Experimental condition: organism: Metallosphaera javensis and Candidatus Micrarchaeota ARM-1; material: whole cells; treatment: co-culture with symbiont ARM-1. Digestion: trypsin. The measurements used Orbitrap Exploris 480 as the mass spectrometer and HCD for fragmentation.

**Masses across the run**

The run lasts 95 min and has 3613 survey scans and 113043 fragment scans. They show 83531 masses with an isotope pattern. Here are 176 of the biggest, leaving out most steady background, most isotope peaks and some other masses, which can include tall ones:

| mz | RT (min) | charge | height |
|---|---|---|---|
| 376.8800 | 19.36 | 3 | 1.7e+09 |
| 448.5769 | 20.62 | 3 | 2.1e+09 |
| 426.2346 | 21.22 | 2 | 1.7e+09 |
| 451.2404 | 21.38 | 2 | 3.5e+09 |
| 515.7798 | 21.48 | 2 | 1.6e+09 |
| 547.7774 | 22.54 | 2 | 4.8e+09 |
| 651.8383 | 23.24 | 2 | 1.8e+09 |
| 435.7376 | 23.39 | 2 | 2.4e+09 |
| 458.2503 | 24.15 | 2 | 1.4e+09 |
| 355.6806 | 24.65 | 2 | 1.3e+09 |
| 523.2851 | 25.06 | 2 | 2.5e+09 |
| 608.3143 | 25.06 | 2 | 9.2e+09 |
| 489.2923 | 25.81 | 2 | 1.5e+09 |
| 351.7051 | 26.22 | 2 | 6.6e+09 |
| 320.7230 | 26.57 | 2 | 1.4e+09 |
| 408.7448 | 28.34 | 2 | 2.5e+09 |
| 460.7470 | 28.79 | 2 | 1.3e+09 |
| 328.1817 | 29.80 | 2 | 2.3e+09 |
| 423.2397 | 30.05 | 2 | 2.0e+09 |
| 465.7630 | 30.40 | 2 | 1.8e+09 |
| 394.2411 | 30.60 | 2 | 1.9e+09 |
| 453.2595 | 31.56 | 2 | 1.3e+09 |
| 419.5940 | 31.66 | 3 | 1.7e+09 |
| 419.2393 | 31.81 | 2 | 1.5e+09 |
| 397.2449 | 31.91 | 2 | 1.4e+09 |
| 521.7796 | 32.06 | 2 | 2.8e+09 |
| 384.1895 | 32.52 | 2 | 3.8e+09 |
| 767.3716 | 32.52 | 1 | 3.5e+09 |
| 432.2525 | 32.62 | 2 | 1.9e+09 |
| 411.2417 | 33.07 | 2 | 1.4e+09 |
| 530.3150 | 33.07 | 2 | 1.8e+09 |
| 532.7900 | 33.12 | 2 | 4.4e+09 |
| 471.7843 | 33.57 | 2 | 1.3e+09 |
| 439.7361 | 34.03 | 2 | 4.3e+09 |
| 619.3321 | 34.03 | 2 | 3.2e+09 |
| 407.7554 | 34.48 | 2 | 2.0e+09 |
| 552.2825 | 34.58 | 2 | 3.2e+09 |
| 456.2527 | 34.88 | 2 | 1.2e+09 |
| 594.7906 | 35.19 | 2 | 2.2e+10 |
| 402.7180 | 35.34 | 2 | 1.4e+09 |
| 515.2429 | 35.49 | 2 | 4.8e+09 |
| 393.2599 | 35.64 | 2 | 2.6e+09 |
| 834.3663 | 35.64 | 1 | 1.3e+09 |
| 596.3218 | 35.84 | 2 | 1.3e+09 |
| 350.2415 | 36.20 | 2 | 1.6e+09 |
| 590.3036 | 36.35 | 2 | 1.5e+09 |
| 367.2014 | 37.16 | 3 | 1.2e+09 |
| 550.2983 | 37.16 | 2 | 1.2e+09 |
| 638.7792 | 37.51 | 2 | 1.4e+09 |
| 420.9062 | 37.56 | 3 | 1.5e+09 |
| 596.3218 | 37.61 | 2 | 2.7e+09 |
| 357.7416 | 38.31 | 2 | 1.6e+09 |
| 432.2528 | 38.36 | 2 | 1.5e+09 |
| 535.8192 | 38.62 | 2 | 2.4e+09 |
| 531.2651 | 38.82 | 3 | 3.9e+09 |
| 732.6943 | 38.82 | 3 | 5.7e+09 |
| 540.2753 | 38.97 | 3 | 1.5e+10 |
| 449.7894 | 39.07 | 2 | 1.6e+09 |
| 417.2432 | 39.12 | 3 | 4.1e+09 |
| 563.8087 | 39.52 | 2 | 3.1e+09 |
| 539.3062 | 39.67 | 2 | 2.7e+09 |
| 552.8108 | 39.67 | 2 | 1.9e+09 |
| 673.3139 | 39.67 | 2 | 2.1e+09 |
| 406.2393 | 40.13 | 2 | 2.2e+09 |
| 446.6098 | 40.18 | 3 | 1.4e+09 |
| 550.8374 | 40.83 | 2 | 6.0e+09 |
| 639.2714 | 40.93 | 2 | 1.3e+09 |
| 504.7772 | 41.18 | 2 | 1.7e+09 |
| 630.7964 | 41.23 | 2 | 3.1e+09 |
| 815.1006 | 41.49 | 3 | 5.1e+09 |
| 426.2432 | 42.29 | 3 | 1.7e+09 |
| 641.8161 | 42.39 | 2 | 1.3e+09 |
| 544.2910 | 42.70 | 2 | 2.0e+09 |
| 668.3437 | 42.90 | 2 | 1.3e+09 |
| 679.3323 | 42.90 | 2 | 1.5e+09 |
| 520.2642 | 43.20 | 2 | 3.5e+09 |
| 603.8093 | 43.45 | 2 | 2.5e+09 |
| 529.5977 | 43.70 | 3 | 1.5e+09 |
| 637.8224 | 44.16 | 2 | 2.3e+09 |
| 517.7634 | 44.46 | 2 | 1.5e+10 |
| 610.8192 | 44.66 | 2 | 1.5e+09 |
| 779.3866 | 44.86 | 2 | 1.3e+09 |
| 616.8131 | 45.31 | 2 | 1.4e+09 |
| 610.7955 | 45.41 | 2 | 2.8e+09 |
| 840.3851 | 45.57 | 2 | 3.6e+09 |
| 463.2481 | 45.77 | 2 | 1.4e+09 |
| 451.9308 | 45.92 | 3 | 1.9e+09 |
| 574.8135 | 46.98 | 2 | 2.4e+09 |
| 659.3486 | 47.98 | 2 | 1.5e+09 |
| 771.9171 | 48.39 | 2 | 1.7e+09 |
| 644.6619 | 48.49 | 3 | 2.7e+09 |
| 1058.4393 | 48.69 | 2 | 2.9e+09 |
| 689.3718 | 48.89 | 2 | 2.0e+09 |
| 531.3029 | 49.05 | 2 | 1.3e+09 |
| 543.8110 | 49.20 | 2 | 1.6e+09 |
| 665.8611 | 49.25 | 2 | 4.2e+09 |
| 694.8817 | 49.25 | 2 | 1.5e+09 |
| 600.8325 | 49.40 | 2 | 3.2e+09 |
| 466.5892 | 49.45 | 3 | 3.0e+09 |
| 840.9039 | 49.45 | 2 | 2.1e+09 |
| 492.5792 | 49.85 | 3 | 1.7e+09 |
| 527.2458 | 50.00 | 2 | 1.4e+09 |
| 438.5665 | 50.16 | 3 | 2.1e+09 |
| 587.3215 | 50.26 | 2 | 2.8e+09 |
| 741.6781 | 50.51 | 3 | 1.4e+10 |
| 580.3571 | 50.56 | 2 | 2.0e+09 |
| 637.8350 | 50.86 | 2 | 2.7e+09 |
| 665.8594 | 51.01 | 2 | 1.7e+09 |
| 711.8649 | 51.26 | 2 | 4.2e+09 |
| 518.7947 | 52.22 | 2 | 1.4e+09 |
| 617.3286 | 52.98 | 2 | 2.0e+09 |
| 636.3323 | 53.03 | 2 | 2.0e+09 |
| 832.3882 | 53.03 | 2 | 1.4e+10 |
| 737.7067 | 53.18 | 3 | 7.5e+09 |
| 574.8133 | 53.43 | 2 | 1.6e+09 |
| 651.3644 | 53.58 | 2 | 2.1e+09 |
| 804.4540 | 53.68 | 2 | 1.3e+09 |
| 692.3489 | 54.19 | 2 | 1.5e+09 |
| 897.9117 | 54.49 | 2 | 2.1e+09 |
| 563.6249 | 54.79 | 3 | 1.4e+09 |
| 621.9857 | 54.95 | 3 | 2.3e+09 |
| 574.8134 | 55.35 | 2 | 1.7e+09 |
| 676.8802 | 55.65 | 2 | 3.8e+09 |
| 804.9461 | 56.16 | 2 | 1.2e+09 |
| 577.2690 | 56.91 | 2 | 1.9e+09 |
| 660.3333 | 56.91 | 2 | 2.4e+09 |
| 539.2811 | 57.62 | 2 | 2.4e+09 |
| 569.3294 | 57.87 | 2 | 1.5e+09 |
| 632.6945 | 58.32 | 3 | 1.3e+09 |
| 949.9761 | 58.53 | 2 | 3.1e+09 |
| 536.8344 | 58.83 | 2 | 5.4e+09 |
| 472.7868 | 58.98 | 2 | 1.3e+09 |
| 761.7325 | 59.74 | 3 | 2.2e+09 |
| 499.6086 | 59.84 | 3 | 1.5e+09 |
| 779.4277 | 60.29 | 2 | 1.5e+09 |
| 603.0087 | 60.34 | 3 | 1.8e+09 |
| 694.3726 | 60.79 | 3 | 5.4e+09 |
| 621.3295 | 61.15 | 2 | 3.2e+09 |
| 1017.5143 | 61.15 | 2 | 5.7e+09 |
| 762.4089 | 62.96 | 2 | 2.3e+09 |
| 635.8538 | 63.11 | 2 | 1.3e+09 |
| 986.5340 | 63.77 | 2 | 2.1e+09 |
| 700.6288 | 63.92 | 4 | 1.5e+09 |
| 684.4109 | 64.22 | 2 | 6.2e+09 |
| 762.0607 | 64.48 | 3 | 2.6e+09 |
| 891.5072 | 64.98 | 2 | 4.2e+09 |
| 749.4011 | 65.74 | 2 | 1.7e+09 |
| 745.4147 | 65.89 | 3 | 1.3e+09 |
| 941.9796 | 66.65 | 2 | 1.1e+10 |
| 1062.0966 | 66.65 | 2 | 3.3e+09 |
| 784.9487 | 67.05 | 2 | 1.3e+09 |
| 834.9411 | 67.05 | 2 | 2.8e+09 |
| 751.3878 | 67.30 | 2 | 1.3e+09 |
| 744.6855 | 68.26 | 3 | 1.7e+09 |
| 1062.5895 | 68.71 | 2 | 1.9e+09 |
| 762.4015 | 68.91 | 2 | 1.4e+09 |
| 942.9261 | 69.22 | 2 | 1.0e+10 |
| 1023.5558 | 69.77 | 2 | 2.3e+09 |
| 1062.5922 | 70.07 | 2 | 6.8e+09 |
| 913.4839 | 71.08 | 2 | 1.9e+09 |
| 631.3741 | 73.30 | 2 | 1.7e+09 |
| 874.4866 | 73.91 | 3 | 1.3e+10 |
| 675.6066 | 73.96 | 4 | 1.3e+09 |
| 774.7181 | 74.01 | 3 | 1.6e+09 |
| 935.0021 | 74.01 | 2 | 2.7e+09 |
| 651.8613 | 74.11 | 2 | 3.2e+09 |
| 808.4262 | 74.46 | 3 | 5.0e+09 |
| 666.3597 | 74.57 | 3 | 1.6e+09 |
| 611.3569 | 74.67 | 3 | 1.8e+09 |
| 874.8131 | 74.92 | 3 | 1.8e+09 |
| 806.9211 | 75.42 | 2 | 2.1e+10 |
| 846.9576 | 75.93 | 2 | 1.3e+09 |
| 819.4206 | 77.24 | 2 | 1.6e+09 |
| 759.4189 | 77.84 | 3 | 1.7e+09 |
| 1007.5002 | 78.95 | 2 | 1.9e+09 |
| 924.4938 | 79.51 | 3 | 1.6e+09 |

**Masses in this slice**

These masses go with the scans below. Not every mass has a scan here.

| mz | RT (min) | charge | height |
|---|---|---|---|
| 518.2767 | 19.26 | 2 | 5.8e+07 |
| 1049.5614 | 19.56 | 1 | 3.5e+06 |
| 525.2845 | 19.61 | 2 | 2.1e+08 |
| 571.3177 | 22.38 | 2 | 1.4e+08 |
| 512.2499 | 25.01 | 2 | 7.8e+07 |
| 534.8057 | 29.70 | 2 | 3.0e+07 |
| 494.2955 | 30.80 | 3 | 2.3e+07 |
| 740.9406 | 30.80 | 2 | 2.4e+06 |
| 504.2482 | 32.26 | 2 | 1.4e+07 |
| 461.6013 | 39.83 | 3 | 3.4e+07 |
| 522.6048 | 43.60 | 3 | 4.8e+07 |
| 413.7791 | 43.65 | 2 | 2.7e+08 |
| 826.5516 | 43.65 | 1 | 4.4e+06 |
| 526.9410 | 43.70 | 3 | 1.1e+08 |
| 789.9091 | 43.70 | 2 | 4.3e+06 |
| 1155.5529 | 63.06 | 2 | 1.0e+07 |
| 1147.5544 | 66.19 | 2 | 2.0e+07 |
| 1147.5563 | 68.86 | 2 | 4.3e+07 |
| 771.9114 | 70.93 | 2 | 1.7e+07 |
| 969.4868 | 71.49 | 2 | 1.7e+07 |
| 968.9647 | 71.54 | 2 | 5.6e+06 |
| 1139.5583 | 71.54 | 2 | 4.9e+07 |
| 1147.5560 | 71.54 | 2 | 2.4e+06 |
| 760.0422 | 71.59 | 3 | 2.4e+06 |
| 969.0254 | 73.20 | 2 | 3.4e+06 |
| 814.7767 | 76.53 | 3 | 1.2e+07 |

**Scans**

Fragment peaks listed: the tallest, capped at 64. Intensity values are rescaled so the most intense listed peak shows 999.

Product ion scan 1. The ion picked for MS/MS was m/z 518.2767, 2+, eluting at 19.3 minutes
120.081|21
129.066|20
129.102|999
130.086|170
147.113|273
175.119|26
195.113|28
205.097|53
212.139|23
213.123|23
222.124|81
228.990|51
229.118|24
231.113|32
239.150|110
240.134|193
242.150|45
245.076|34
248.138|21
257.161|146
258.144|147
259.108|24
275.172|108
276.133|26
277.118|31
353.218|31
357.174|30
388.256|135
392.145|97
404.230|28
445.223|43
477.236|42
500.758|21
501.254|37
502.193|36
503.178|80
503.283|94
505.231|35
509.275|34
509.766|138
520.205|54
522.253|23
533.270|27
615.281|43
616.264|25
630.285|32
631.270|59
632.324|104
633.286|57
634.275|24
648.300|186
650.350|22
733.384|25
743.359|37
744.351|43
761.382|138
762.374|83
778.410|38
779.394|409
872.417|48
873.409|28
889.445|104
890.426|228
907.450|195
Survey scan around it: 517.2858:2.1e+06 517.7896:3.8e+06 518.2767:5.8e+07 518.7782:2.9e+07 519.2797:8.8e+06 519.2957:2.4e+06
Interpreted peaks: y1 at 147.113, y2 at 275.172, y3 at 388.256, y4 at 503.283, y5 at 632.324, y6 at 779.394, y7 at 907.450, b2 at 257.161, b3 at 404.230, b4 at 533.270, b5 at 648.300, b6 at 761.382, b7 at 889.445, b7²⁺ at 445.223, y1-H2O at 129.102, y1-NH3 at 130.086, y2-NH3 at 258.144, y6-NH3 at 762.374, y7-NH3 at 890.426, b2-H2O at 239.150, b2-NH3 at 240.134, b5-H2O at 630.285, b5-NH3 at 631.270, b6-NH3 at 744.351, b7-NH3 at 872.417, a6 at 733.384, precursor-H2O²⁺ at 509.275, precursor-NH3²⁺ at 509.766, internal-DL at 229.118, internal-LQ at 242.150, internal-ED at 245.076, internal-QF-CO at 248.138, internal-FE-H2O at 259.108, internal-QF at 276.133, internal-FE at 277.118, internal-DLQ at 357.174, internal-FED at 392.145, internal-FEDL at 505.231, internal-QFED at 520.205, imm F at 120.081
First choice: KQFEDLQK 99%

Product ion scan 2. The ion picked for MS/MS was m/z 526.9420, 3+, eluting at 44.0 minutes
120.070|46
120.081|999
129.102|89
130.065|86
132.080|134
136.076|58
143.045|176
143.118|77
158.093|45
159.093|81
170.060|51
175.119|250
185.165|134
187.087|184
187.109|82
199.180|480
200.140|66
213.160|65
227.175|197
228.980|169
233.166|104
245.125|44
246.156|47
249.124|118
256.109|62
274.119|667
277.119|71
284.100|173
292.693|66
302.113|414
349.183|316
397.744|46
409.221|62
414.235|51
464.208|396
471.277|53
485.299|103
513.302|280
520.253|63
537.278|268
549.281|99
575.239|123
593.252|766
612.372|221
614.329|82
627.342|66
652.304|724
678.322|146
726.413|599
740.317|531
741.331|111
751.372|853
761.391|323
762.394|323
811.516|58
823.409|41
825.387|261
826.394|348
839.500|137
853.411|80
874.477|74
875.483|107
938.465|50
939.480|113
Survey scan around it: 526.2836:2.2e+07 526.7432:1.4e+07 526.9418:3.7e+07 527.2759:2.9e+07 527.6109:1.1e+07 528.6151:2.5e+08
Interpreted peaks: none made
First choice: not identified

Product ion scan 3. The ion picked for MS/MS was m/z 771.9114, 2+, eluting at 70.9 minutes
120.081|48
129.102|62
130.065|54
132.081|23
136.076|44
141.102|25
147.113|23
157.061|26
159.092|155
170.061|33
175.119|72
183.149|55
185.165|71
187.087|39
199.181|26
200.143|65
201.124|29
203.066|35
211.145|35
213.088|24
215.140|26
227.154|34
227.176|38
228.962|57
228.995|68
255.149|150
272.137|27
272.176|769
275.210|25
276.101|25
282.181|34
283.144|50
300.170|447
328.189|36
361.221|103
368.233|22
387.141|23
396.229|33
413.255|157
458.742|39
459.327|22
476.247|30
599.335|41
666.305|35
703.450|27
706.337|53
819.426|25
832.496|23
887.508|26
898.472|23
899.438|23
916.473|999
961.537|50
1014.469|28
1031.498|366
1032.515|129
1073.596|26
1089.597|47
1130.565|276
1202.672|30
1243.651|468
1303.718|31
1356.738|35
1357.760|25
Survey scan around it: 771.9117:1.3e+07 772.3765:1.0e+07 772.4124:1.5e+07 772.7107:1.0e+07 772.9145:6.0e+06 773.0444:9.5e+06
Interpreted peaks: y1 at 175.119, y3 at 361.221, y4 at 476.247, y6 at 706.337, y7 at 819.426, y8 at 916.473, y8²⁺ at 458.742, y9 at 1031.498, y10 at 1130.565, y11 at 1243.651, y12 at 1356.738, b2 at 300.170, b3 at 413.255, y8-H2O at 898.472, y8-NH3 at 899.438, y9-NH3 at 1014.469, a2 at 272.176, internal-PL-CO at 183.149, internal-IL-CO at 199.181, internal-PL at 211.145, internal-DP at 213.088, internal-LT at 215.140, internal-IL at 227.176, internal-LVD at 328.189, imm W at 159.092
First choice: WILVDPLTEDSVR 99%
Probable co-eluting peptide: SDLEM[Oxidation]QYETLQEELMALKK/3 at m/z 772.38, with y1 at 147.113, b2 at 203.066, y2 at 275.210, y4 at 459.327, y6 at 703.450, y7 at 832.496, y8 at 961.537, y9 at 1089.597

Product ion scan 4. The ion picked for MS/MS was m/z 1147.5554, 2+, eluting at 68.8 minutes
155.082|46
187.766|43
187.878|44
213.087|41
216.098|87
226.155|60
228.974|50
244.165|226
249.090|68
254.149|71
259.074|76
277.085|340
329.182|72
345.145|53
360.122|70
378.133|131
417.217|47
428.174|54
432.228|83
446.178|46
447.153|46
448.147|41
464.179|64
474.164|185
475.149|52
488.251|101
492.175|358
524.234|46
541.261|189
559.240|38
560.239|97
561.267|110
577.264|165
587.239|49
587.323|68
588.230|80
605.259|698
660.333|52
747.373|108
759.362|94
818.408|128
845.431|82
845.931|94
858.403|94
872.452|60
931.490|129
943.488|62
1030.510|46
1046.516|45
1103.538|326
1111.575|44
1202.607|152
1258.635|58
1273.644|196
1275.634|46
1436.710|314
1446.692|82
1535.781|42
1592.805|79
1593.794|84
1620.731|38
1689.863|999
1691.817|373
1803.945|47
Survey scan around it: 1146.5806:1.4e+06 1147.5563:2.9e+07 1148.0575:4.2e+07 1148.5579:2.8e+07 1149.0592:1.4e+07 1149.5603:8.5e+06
Interpreted peaks: y2 at 244.165, y4 at 432.228, y5 at 561.267, y6 at 660.333, y7 at 747.373, y8 at 818.408, y9 at 931.490, y10 at 1046.516, y11 at 1103.538, y12 at 1202.607, y13 at 1273.644, y14 at 1436.710, y15 at 1535.781, y16 at 1592.805, y17 at 1689.863, y17²⁺ at 845.431, b2 at 277.085, b3 at 378.133, b4 at 492.175, b5 at 605.259, b8 at 858.403, y2-H2O at 226.155, b2-CH4SO at 213.087, b2-H2O at 259.074, b3-H2O at 360.122, b4-CH4SO at 428.174, b4-H2O at 474.164, b4-NH3 at 475.149, b5-CH4SO at 541.261, b5-NH3 at 588.230, a2 at 249.090, a4 at 464.179, a5 at 577.264, internal-PG at 155.082, internal-TN at 216.098, internal-PGV at 254.149, internal-TNL at 329.182, internal-PGVYA at 488.251, internal-PGVYAV at 587.323, y17²⁺ 13C at 845.931
First choice: M[Oxidation]ETNLPGVYAVGDIASVEGMPK 99%

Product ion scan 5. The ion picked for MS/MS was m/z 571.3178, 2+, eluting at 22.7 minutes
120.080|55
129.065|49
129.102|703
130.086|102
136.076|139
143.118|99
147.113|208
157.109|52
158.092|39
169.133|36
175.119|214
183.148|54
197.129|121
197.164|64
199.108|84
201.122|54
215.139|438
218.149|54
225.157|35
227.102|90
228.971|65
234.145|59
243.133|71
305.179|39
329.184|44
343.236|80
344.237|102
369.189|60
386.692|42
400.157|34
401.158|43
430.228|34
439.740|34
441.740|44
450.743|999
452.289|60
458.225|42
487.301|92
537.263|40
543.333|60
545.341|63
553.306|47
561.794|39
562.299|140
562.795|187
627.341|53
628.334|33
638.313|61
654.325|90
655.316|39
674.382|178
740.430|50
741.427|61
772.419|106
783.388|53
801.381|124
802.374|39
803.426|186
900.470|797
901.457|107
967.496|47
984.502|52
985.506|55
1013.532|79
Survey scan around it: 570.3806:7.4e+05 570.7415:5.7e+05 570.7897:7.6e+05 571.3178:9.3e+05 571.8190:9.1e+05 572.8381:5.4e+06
Interpreted peaks: y1 at 147.113, y2 at 234.145, y3 at 305.179, y5 at 537.263, y6 at 638.313, y7 at 801.381, y9 at 1013.532, y1-H2O at 129.102, y1-NH3 at 130.086, b2-NH3 at 225.157, precursor-NH3²⁺ at 562.795, imm Y at 136.076
First choice: KIVYTTMASK 99%

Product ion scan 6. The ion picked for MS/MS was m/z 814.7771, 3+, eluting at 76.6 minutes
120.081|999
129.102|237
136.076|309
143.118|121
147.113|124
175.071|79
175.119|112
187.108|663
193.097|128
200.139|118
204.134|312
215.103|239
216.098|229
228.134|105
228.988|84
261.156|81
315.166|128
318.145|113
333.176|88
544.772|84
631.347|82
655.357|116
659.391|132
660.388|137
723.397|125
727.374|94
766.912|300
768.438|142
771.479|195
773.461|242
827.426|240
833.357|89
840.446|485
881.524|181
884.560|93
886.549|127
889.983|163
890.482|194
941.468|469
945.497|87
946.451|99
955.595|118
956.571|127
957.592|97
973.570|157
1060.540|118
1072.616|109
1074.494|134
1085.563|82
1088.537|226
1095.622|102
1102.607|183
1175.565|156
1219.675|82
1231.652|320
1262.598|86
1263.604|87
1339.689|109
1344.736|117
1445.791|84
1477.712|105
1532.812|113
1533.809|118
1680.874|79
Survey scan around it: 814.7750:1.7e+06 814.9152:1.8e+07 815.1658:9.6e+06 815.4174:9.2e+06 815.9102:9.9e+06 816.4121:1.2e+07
Interpreted peaks: y1 at 147.113, y2 at 261.156, y8 at 771.479, y9 at 884.560, y10 at 955.595, b7 at 833.357, b8 at 946.451, b9 at 1074.494, y1-H2O at 129.102, y22-H2O²⁺ at 1102.607, b16-H2O²⁺ at 827.426, b19-NH3²⁺ at 941.468, a2 at 193.097, internal-GSA at 216.098, internal-GVA at 228.134, internal-VGSA at 315.166, imm F at 120.081, imm Y at 136.076
First choice: GYDHVNFLQVGSAVALGVALGLNK 90%

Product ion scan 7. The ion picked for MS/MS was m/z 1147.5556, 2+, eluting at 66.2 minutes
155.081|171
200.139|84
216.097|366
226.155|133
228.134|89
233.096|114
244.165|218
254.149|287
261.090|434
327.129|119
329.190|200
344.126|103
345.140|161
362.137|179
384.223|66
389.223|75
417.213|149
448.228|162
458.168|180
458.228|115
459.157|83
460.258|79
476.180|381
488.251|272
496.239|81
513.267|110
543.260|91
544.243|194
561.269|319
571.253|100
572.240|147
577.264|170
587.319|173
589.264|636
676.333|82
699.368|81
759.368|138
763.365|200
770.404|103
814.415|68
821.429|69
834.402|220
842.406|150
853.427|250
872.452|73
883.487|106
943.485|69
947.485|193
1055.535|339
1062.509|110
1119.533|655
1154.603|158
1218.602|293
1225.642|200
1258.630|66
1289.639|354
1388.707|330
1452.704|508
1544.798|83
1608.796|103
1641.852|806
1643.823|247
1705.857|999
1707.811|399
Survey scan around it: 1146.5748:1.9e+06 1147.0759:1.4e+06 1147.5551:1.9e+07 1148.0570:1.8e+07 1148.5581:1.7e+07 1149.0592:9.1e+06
Interpreted peaks: y2 at 244.165, y5 at 577.264, y6 at 676.333, y7 at 763.365, y8 at 834.402, y9 at 947.485, y10 at 1062.509, y11 at 1119.533, y12 at 1218.602, y13 at 1289.639, y14 at 1452.704, y16 at 1608.796, y17 at 1705.857, y17²⁺ at 853.427, b2 at 261.090, b3 at 362.137, b4 at 476.180, b5 at 589.264, b8 at 842.406, y2-H2O at 226.155, y4-CH4SO at 384.223, y5-CH4SO at 513.267, y7-CH4SO at 699.368, y8-CH4SO at 770.404, y9-CH4SO at 883.487, y11-CH4SO at 1055.535, y12-CH4SO at 1154.603, y13-CH4SO at 1225.642, y14-CH4SO at 1388.707, y16-CH4SO at 1544.798, y17-CH4SO at 1641.852, y17-CH4SO²⁺ at 821.429, b3-H2O at 344.126, b4-H2O at 458.168, b4-NH3 at 459.157, b5-H2O at 571.253, b5-NH3 at 572.240, a2 at 233.096, a5 at 561.269, a8 at 814.415, internal-PG at 155.081, internal-NL-CO at 200.139, internal-TN at 216.097, internal-NL at 228.134, internal-PGV at 254.149, internal-ETN-H2O at 327.129, internal-ETN at 345.140, internal-PGVY at 417.213, internal-ETNL at 458.228, internal-PGVYA at 488.251, internal-PGVYAV at 587.319
First choice: METNLPGVYAVGDIASVEGM[Oxidation]PK 99%

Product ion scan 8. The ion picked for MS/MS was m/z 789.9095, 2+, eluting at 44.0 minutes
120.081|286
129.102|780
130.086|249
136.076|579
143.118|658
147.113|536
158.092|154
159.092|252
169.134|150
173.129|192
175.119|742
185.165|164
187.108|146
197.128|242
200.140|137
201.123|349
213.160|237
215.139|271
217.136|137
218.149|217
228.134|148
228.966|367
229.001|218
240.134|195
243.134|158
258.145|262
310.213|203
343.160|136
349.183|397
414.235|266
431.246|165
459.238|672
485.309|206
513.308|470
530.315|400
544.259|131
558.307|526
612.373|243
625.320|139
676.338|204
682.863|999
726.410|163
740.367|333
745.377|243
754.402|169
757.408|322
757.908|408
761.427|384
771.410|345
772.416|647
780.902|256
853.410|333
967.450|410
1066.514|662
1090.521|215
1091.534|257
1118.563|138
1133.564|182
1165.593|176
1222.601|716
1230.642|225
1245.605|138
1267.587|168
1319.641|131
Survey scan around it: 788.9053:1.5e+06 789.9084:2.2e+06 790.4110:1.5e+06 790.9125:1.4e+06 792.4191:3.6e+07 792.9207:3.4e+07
Interpreted peaks: none made
First choice: not identified

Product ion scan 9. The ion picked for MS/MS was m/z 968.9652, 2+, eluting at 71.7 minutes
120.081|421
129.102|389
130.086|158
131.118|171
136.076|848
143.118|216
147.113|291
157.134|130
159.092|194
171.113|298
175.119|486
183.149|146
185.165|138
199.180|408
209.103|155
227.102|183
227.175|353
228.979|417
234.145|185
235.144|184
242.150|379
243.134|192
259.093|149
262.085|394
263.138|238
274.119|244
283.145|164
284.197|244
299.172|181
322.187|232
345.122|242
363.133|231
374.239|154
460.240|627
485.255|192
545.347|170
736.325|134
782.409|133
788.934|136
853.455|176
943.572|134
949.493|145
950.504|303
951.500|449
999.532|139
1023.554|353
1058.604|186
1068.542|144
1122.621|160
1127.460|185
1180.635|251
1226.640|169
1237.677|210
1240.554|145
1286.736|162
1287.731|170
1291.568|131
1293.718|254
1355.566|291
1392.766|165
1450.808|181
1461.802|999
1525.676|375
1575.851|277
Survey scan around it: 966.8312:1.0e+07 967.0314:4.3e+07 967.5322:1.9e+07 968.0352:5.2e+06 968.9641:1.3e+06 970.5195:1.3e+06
Interpreted peaks: y1 at 147.113, y2 at 234.145, y4 at 460.240, y6 at 736.325, y9 at 1127.460, y10 at 1240.554, y11 at 1355.566, y13 at 1525.676, b2 at 171.113, b3 at 284.197, y1-H2O at 129.102, y1-NH3 at 130.086, y11-CH4SO at 1291.568, a2 at 143.118, internal-LQG at 299.172, imm F at 120.081
First choice: GILQGLN[Deamidated]LDEFM[Oxidation]EPESK 90%

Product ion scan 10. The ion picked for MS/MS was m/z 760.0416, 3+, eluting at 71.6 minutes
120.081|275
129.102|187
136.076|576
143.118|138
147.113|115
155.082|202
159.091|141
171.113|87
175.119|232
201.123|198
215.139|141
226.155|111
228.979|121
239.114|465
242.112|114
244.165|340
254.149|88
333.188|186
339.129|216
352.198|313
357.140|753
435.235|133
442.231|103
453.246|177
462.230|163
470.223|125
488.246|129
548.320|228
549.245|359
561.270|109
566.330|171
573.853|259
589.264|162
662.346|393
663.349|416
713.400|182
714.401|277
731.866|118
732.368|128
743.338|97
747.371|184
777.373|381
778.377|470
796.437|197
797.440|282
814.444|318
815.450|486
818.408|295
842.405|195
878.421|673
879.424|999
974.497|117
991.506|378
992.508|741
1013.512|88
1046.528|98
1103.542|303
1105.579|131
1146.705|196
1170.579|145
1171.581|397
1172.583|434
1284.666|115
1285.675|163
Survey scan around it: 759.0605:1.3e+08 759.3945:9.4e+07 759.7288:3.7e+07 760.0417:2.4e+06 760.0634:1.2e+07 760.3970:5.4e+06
Against scan 4, the neutral mass is about 15.99 Da lighter. Recurring here: scan 4's y2, y5, y7, y8, y10 and y11. Moved by the same mass: that scan's b5 to 589.264, b8 to 842.405.
Interpreted peaks: y1 at 147.113, y2 at 244.165, y5 at 561.270, y7 at 747.371, y8 at 818.408, y10 at 1046.528, y11 at 1103.542, b5 at 589.264, b7 at 743.338, b8 at 842.405, y1-H2O at 129.102, y2-H2O at 226.155, imm Y at 136.076
First choice: METNLPGVYAVGDIASVEGMPK 90%

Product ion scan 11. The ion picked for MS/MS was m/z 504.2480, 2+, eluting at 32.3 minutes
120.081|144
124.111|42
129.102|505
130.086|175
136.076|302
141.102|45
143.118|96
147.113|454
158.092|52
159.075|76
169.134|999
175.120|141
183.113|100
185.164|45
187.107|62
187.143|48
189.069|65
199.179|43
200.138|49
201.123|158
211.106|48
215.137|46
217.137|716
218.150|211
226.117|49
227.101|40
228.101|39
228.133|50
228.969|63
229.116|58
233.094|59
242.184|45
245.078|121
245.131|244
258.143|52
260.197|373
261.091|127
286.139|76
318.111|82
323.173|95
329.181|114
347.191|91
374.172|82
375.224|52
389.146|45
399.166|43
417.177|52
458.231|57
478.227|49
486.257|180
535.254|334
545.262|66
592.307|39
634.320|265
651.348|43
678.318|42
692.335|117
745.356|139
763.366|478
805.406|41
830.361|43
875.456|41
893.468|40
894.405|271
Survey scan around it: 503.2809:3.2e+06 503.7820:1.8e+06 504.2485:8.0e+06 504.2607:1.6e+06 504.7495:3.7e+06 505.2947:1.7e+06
Interpreted peaks: y1 at 147.113, y2 at 218.150, y3 at 347.191, y4 at 478.227, y5 at 535.254, y6 at 634.320, y7 at 763.366, y8 at 894.405, b2 at 245.131, b3 at 374.172, y1-H2O at 129.102, y1-NH3 at 130.086, y2-H2O at 200.138, y2-NH3 at 201.123, y3-H2O at 329.181, y7-H2O at 745.356, a2 at 217.137, internal-GM at 189.069, internal-EV-H2O at 211.106, internal-EV at 229.116, internal-ME-CO at 233.094, internal-ME at 261.091, internal-EVG at 286.139, internal-GME at 318.111, internal-GMEA at 389.146, internal-MEVG at 417.177
First choice: LMEVGMEAK 99%

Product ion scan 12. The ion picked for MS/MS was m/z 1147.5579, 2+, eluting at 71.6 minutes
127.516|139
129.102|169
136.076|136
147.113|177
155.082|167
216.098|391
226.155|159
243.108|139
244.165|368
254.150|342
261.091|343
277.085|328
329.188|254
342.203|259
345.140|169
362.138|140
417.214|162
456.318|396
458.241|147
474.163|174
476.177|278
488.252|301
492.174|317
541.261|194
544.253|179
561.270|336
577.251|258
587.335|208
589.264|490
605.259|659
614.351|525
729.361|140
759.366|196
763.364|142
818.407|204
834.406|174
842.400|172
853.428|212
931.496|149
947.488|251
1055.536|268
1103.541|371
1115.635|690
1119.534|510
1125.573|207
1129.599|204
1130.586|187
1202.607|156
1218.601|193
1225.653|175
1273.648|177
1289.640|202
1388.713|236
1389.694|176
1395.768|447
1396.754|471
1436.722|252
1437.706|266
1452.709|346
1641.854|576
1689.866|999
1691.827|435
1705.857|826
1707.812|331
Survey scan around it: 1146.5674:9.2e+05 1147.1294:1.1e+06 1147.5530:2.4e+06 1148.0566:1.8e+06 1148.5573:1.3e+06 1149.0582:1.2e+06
Same precursor as scan 7, but 5 min later. Shared peaks include that scan's y8, y9, y11, y12, y13, y14, y17 and y17²⁺.
Interpreted peaks: y1 at 147.113, y2 at 244.165, y7 at 763.364, y8 at 834.406, y9 at 947.488, y11 at 1119.534, y12 at 1218.601, y13 at 1289.640, y14 at 1452.709, y17 at 1705.857, y17²⁺ at 853.428, b2 at 261.091, b3 at 362.138, b4 at 476.177, b5 at 589.264, b8 at 842.400, y1-H2O at 129.102, y2-H2O at 226.155, y11-CH4SO at 1055.536, y14-CH4SO at 1388.713, y17-CH4SO at 1641.854, a5 at 561.270, internal-PGV at 254.150, internal-ETN at 345.140, internal-PGVY at 417.214, internal-PGVYA at 488.252, imm Y at 136.076
First choice: METNLPGVYAVGDIASVEGM[Oxidation]PK 98%

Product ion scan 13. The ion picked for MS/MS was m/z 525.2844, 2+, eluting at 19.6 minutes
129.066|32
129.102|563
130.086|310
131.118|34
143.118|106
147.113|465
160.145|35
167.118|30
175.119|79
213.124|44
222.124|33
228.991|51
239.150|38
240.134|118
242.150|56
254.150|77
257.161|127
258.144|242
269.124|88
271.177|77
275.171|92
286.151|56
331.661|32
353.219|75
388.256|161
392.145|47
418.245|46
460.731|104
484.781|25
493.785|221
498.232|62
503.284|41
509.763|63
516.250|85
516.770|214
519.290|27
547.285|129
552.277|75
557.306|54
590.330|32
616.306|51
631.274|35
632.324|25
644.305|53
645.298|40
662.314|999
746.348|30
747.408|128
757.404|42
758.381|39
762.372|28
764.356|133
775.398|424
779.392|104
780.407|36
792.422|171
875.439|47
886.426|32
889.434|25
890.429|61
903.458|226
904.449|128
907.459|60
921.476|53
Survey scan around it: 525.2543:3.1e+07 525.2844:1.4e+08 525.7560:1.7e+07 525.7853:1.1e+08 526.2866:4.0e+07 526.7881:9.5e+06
Against scan 1, this peptide measures about 14.02 Da heavier. Recurring here: that scan's y1, y2, y3, y4, y5, y6 and y7. Shifted by that mass: scan 1's b2 to 271.177, b3 to 418.245, b4 to 547.285, b5 to 662.314, b6 to 775.398.
Interpreted peaks: y1 at 147.113, y2 at 275.171, y3 at 388.256, y4 at 503.284, y5 at 632.324, y6 at 779.392, y7 at 907.459, b2 at 271.177, b3 at 418.245, b4 at 547.285, b5 at 662.314, b5²⁺ at 331.661, b6 at 775.398, b7 at 903.458, y1-H2O at 129.102, y1-NH3 at 130.086, y2-H2O at 257.161, y2-NH3 at 258.144, y6-NH3 at 762.372, y7-H2O at 889.434, y7-NH3 at 890.429, b2-NH3 at 254.150, b5-H2O at 644.305, b7-NH3 at 886.426, a4 at 519.290, a6 at 747.408, precursor-NH3²⁺ at 516.770, internal-LQ at 242.150, internal-FED at 392.145
First choice: K[Methyl]QFEDLQK 90%

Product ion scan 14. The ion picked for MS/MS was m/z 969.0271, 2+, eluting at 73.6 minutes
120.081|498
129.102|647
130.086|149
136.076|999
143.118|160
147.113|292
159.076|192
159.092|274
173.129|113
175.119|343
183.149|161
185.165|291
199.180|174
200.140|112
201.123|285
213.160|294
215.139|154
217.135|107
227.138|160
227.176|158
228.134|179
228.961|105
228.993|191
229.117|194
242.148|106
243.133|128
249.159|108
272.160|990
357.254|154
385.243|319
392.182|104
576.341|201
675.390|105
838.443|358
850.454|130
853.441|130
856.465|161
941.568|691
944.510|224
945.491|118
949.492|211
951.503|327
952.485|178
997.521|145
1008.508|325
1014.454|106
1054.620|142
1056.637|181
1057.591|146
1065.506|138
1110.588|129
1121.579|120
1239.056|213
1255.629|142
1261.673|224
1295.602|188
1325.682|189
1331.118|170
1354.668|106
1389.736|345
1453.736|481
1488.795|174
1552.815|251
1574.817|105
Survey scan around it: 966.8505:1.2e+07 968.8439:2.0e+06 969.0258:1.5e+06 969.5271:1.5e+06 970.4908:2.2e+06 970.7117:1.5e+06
Interpreted peaks: y1 at 147.113, y6 at 576.341, y7 at 675.390, y10 at 1008.508, y11 at 1121.579, y13 at 1325.682, y15 at 1453.736, y16 at 1552.815, b2 at 159.076, b3 at 272.160, b4 at 385.243, y1-H2O at 129.102, y1-NH3 at 130.086, y10-CH4SO at 944.510, y11-CH4SO at 1057.591, y13-CH4SO at 1261.673, y15-CH4SO at 1389.736, internal-VGA at 228.134, imm F at 120.081
First choice: SALIVGAGFIGM[Oxidation]EVGASLTK 99%

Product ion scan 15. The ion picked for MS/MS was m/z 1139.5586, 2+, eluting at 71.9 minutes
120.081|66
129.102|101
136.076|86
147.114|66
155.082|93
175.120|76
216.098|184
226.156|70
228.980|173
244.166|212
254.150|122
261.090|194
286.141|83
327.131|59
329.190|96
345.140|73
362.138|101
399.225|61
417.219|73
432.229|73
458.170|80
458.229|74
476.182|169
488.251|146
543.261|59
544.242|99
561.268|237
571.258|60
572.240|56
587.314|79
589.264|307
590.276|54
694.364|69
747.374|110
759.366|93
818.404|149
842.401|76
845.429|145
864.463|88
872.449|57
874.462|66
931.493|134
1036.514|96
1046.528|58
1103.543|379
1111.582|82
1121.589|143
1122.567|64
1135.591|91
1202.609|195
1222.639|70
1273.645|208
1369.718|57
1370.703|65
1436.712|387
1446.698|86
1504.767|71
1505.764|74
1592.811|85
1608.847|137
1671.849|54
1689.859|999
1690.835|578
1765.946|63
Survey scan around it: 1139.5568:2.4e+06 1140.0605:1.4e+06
The same neutral mass as scan 10, in a different charge state and at about the same time. Recurring here: scan 10's b8, y1, y2, y5, y7, y8, y10 and y11.
Interpreted peaks: y1 at 147.114, y2 at 244.166, y4 at 432.229, y5 at 561.268, y7 at 747.374, y8 at 818.404, y9 at 931.493, y10 at 1046.528, y11 at 1103.543, y12 at 1202.609, y13 at 1273.645, y14 at 1436.712, y16 at 1592.811, y17 at 1689.859, y17²⁺ at 845.429, b2 at 261.090, b3 at 362.138, b4 at 476.182, b5 at 589.264, b8 at 842.401, y1-H2O at 129.102, y2-H2O at 226.156, y5-H2O at 543.261, y5-NH3 at 544.242, y17-H2O at 1671.849, b4-H2O at 458.170, b5-H2O at 571.258, b5-NH3 at 572.240, internal-PG at 155.082, internal-TN at 216.098, internal-PGV at 254.150, internal-GDI at 286.141, internal-ETN-H2O at 327.131, internal-ETN at 345.140, internal-PGVYA at 488.251, imm Y at 136.076
First choice: METNLPGVYAVGDIASVEGMPK 99%

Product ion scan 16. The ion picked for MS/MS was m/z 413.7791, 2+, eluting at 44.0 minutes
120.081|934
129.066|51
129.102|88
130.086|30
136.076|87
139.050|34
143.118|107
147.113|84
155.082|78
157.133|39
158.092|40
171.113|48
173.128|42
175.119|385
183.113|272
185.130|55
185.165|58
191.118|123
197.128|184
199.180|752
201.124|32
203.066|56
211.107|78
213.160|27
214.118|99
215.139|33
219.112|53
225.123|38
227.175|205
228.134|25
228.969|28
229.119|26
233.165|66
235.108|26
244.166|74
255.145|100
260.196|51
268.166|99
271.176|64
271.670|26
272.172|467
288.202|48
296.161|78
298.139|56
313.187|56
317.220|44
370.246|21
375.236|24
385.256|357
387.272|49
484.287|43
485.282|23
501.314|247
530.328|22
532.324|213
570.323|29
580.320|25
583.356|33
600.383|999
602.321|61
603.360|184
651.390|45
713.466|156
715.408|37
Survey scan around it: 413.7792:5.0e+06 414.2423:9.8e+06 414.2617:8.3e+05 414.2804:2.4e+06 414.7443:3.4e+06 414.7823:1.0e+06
Interpreted peaks: y1 at 175.119, y2 at 288.202, y3 at 387.272, y4 at 501.314, y5 at 600.383, y6 at 713.466, b2 at 227.175, y1-NH3 at 158.092, y2-NH3 at 271.176, y3-NH3 at 370.246, y4-NH3 at 484.287, y5-NH3 at 583.356, a2 at 199.180, internal-VNV at 313.187
First choice: LIVNVLR 95%

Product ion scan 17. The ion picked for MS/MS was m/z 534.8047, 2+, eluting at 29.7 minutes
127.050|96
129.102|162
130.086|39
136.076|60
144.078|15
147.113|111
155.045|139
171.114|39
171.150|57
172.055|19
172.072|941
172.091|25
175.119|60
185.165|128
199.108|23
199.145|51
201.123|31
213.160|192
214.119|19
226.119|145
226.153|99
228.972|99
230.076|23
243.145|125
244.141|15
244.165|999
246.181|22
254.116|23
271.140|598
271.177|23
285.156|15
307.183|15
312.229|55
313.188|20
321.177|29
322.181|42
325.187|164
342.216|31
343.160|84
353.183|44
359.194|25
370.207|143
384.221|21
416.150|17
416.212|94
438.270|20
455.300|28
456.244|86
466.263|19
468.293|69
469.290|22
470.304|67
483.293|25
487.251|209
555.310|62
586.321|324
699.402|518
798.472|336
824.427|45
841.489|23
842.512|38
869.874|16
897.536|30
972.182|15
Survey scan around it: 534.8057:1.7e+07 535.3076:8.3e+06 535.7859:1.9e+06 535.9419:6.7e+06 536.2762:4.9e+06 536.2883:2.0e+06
Interpreted peaks: y1 at 147.113, y2 at 244.165, y3 at 359.194, y4 at 416.212, y5 at 487.251, y6 at 586.321, y7 at 699.402, y8 at 798.472, y9 at 897.536, b2 at 172.072, b3 at 271.140, b4 at 370.207, b5 at 483.293, y1-H2O at 129.102, y1-NH3 at 130.086, y2-H2O at 226.153, b2-NH3 at 155.045, b3-NH3 at 254.116, b4-NH3 at 353.183, b5-NH3 at 466.263, a2 at 144.078, a3 at 243.145, a4 at 342.216, a5 at 455.300, internal-VA at 171.114, internal-VV-CO at 171.150, internal-VI-CO at 185.165, internal-VV at 199.145, internal-VI at 213.160, internal-NV at 214.119, internal-VVI at 312.229, internal-NVV at 313.188, internal-VAGD at 343.160
First choice: GNVVIVAGDPK 99%

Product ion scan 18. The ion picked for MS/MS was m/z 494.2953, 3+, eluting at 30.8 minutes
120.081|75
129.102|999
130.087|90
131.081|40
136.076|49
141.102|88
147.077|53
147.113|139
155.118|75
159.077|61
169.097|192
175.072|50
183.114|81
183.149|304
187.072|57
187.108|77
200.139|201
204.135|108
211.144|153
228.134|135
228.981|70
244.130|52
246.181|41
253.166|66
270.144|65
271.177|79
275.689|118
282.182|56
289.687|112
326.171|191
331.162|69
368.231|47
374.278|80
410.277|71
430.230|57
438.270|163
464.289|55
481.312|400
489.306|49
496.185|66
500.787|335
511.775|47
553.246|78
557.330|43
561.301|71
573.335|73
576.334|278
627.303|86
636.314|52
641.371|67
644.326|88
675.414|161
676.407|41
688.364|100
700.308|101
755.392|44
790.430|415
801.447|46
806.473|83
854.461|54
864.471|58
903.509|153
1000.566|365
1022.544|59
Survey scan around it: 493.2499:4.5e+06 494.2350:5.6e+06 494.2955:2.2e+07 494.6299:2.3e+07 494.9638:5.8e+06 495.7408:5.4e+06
Interpreted peaks: y1 at 147.113, y2 at 246.181, y3 at 374.278, y4 at 489.306, y5 at 576.334, y7 at 790.430, y8 at 903.509, y9 at 1000.566, y9²⁺ at 500.787, y10²⁺ at 557.330, y12²⁺ at 641.371, b2 at 200.139, b3 at 271.177, b4 at 368.231, b5 at 481.312, b6²⁺ at 289.687, b8 at 806.473, y1-H2O at 129.102, y1-NH3 at 130.087, b2-NH3 at 183.114, b3-H2O at 253.166, b5-NH3 at 464.289, internal-AP-CO at 141.102, internal-AP at 169.097, internal-PL-CO at 183.149, internal-VS at 187.108, internal-PL at 211.144, internal-DK at 244.130, internal-APL at 282.182, internal-PLD at 326.171, internal-SDK at 331.162, internal-KAPL at 410.277, internal-VSDK at 430.230, internal-PLDVSD at 627.303
First choice: AKAPLPLDVSDKVK 99%

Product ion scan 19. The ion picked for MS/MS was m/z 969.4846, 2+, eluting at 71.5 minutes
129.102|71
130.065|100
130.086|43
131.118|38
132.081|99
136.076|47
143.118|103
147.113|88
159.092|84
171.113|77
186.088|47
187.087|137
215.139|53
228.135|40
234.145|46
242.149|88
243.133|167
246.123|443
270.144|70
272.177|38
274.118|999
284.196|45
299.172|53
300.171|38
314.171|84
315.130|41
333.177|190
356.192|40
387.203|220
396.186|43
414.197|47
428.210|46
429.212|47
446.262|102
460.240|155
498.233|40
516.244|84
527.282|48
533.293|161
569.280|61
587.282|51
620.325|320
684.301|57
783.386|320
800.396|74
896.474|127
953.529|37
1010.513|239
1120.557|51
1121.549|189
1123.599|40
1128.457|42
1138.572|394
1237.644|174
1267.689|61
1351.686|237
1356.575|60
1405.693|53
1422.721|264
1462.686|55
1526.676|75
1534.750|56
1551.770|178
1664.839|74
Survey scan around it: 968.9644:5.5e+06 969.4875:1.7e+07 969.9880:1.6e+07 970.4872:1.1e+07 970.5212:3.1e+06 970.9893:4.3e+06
Interpreted peaks: y1 at 147.113, y2 at 234.145, y4 at 460.240, b2 at 171.113, b3 at 284.196, y1-H2O at 129.102, y1-NH3 at 130.086, a2 at 143.118
First choice: GILQGLNLDEFM[Oxidation]EPESK picked at isotope +2 30% / something else 70%

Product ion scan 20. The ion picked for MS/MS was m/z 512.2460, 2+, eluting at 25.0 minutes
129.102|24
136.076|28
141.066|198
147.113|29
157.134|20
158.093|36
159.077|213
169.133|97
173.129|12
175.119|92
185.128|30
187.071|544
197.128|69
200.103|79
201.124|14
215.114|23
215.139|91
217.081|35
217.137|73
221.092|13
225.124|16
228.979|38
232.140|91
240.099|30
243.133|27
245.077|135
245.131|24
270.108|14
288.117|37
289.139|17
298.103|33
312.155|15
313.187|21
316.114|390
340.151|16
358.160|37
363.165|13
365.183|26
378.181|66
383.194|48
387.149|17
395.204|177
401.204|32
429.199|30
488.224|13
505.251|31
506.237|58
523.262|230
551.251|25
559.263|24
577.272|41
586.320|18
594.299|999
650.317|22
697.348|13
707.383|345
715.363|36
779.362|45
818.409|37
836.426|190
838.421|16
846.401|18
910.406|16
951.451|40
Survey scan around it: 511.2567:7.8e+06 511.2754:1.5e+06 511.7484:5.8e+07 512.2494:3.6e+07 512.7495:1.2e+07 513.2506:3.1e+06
Compared with scan 11, this peptide measures about 16.00 Da heavier. Shared peaks include that scan's b2 and y1. Moved by the same mass: scan 11's y5 to 551.251, y6 to 650.317, y7 to 779.362, y8 to 910.406.
Interpreted peaks: y1 at 147.113, y5 at 551.251, y6 at 650.317, y7 at 779.362, y8 at 910.406, b2 at 245.131, y1-H2O at 129.102, y2-NH3 at 201.124, y6-CH4SO at 586.320, y7-CH4SO at 715.363, y8-CH4SO at 846.401, a2 at 217.137
First choice: LMEVGM[Oxidation]EAK 90%

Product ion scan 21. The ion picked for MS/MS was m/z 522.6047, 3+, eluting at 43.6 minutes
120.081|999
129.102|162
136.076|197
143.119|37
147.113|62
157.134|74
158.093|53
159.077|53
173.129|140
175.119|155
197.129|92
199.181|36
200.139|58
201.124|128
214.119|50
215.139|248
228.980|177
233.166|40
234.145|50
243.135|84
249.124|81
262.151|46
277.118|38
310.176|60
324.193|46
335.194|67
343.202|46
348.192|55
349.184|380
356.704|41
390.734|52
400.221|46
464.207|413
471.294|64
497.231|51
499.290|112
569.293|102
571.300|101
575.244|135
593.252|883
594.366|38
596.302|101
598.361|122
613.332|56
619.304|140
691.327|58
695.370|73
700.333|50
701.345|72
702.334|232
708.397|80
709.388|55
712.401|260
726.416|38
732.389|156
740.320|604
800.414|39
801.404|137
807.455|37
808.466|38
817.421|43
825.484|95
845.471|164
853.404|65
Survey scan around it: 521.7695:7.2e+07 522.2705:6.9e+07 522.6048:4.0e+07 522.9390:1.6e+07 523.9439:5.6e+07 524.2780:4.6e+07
Interpreted peaks: y1 at 175.119, y2 at 262.151, y3 at 349.184, y4 at 464.207, y5 at 593.252, y6 at 740.320, y7 at 853.404, b3 at 343.202, b4 at 400.221, b5 at 499.290, b6 at 598.361, b7 at 712.401, b7²⁺ at 356.704, b8 at 825.484, y1-NH3 at 158.093, y5-H2O at 575.244, b7-NH3 at 695.370, b7-NH3²⁺ at 348.192, b8-NH3 at 808.466, a5 at 471.294, internal-VN at 214.119, internal-FE-CO at 249.124, internal-FE at 277.118, imm F at 120.081
First choice: VDKGVVNLFEDSSR picked at isotope +1 99%

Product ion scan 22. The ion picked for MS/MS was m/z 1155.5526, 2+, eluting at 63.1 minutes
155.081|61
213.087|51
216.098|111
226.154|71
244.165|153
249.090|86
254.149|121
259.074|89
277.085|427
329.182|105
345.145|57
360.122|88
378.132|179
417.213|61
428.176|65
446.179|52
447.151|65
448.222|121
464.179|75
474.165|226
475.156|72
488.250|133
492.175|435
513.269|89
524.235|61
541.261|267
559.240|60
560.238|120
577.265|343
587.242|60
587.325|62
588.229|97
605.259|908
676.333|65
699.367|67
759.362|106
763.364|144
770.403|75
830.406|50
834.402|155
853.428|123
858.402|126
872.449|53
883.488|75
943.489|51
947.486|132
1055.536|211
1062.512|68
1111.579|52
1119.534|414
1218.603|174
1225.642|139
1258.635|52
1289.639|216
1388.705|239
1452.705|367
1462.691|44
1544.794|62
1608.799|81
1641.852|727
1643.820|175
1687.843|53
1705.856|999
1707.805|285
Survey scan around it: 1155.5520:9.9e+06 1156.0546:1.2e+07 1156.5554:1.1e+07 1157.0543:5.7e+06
Compared with scan 12, the neutral mass is about 15.99 Da heavier. The peaks in common include that scan's y8, y9, y11, y12, y13, y14, y17 and y17²⁺. Shifted by that mass: that scan's b2 to 277.085, b3 to 378.132, b4 to 492.175, b5 to 605.259, b8 to 858.402.
Interpreted peaks: y2 at 244.165, y4 at 448.222, y5 at 577.265, y6 at 676.333, y7 at 763.364, y8 at 834.402, y9 at 947.486, y10 at 1062.512, y11 at 1119.534, y12 at 1218.603, y13 at 1289.639, y14 at 1452.705, y16 at 1608.799, y17 at 1705.856, y17²⁺ at 853.428, b2 at 277.085, b3 at 378.132, b4 at 492.175, b5 at 605.259, b8 at 858.402, y2-H2O at 226.154, y5-CH4SO at 513.269, y5-NH3 at 560.238, y7-CH4SO at 699.367, y8-CH4SO at 770.403, y9-CH4SO at 883.488, y11-CH4SO at 1055.536, y13-CH4SO at 1225.642, y14-CH4SO at 1388.705, y16-CH4SO at 1544.794, y17-CH4SO at 1641.852, y17-H2O at 1687.843, b2-CH4SO at 213.087, b2-H2O at 259.074, b3-H2O at 360.122, b4-CH4SO at 428.176, b4-H2O at 474.165, b5-CH4SO at 541.261, b5-NH3 at 588.229, a2 at 249.090, a4 at 464.179, a8 at 830.406, internal-PG at 155.081, internal-TN at 216.098, internal-PGV at 254.149, internal-TNL at 329.182, internal-PGVY at 417.213, internal-PGVYA at 488.250
First choice: M[Oxidation]ETNLPGVYAVGDIASVEGM[Oxidation]PK 99%

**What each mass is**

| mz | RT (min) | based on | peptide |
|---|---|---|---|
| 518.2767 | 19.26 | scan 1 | KQFEDLQK |
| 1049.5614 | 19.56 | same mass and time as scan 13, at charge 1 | K[Methyl]QFEDLQK |
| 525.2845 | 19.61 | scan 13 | K[Methyl]QFEDLQK |
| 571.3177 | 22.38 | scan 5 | KIVYTTMASK |
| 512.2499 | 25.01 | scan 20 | LMEVGM[Oxidation]EAK |
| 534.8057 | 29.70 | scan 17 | GNVVIVAGDPK |
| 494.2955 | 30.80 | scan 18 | AKAPLPLDVSDKVK |
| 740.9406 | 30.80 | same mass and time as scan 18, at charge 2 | AKAPLPLDVSDKVK |
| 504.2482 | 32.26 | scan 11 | LMEVGMEAK |
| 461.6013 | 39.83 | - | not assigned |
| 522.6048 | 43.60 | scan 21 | VDKGVVNLFEDSSR picked at isotope +1 |
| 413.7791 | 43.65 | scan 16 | LIVNVLR |
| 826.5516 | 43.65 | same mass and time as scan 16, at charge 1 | LIVNVLR |
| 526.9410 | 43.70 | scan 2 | not assigned |
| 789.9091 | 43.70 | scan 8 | not assigned |
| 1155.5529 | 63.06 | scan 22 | M[Oxidation]ETNLPGVYAVGDIASVEGM[Oxidation]PK |
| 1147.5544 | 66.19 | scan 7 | METNLPGVYAVGDIASVEGM[Oxidation]PK |
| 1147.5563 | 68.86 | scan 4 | M[Oxidation]ETNLPGVYAVGDIASVEGMPK |
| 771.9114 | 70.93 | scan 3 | WILVDPLTEDSVR |
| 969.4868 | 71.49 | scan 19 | GILQGLNLDEFM[Oxidation]EPESK picked at isotope +2 (only a guess) |
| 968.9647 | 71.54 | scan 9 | GILQGLN[Deamidated]LDEFM[Oxidation]EPESK |
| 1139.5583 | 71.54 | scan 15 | METNLPGVYAVGDIASVEGMPK |
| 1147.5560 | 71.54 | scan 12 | METNLPGVYAVGDIASVEGM[Oxidation]PK |
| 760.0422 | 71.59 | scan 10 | METNLPGVYAVGDIASVEGMPK |
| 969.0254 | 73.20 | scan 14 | SALIVGAGFIGM[Oxidation]EVGASLTK |
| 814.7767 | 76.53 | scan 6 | GYDHVNFLQVGSAVALGVALGLNK |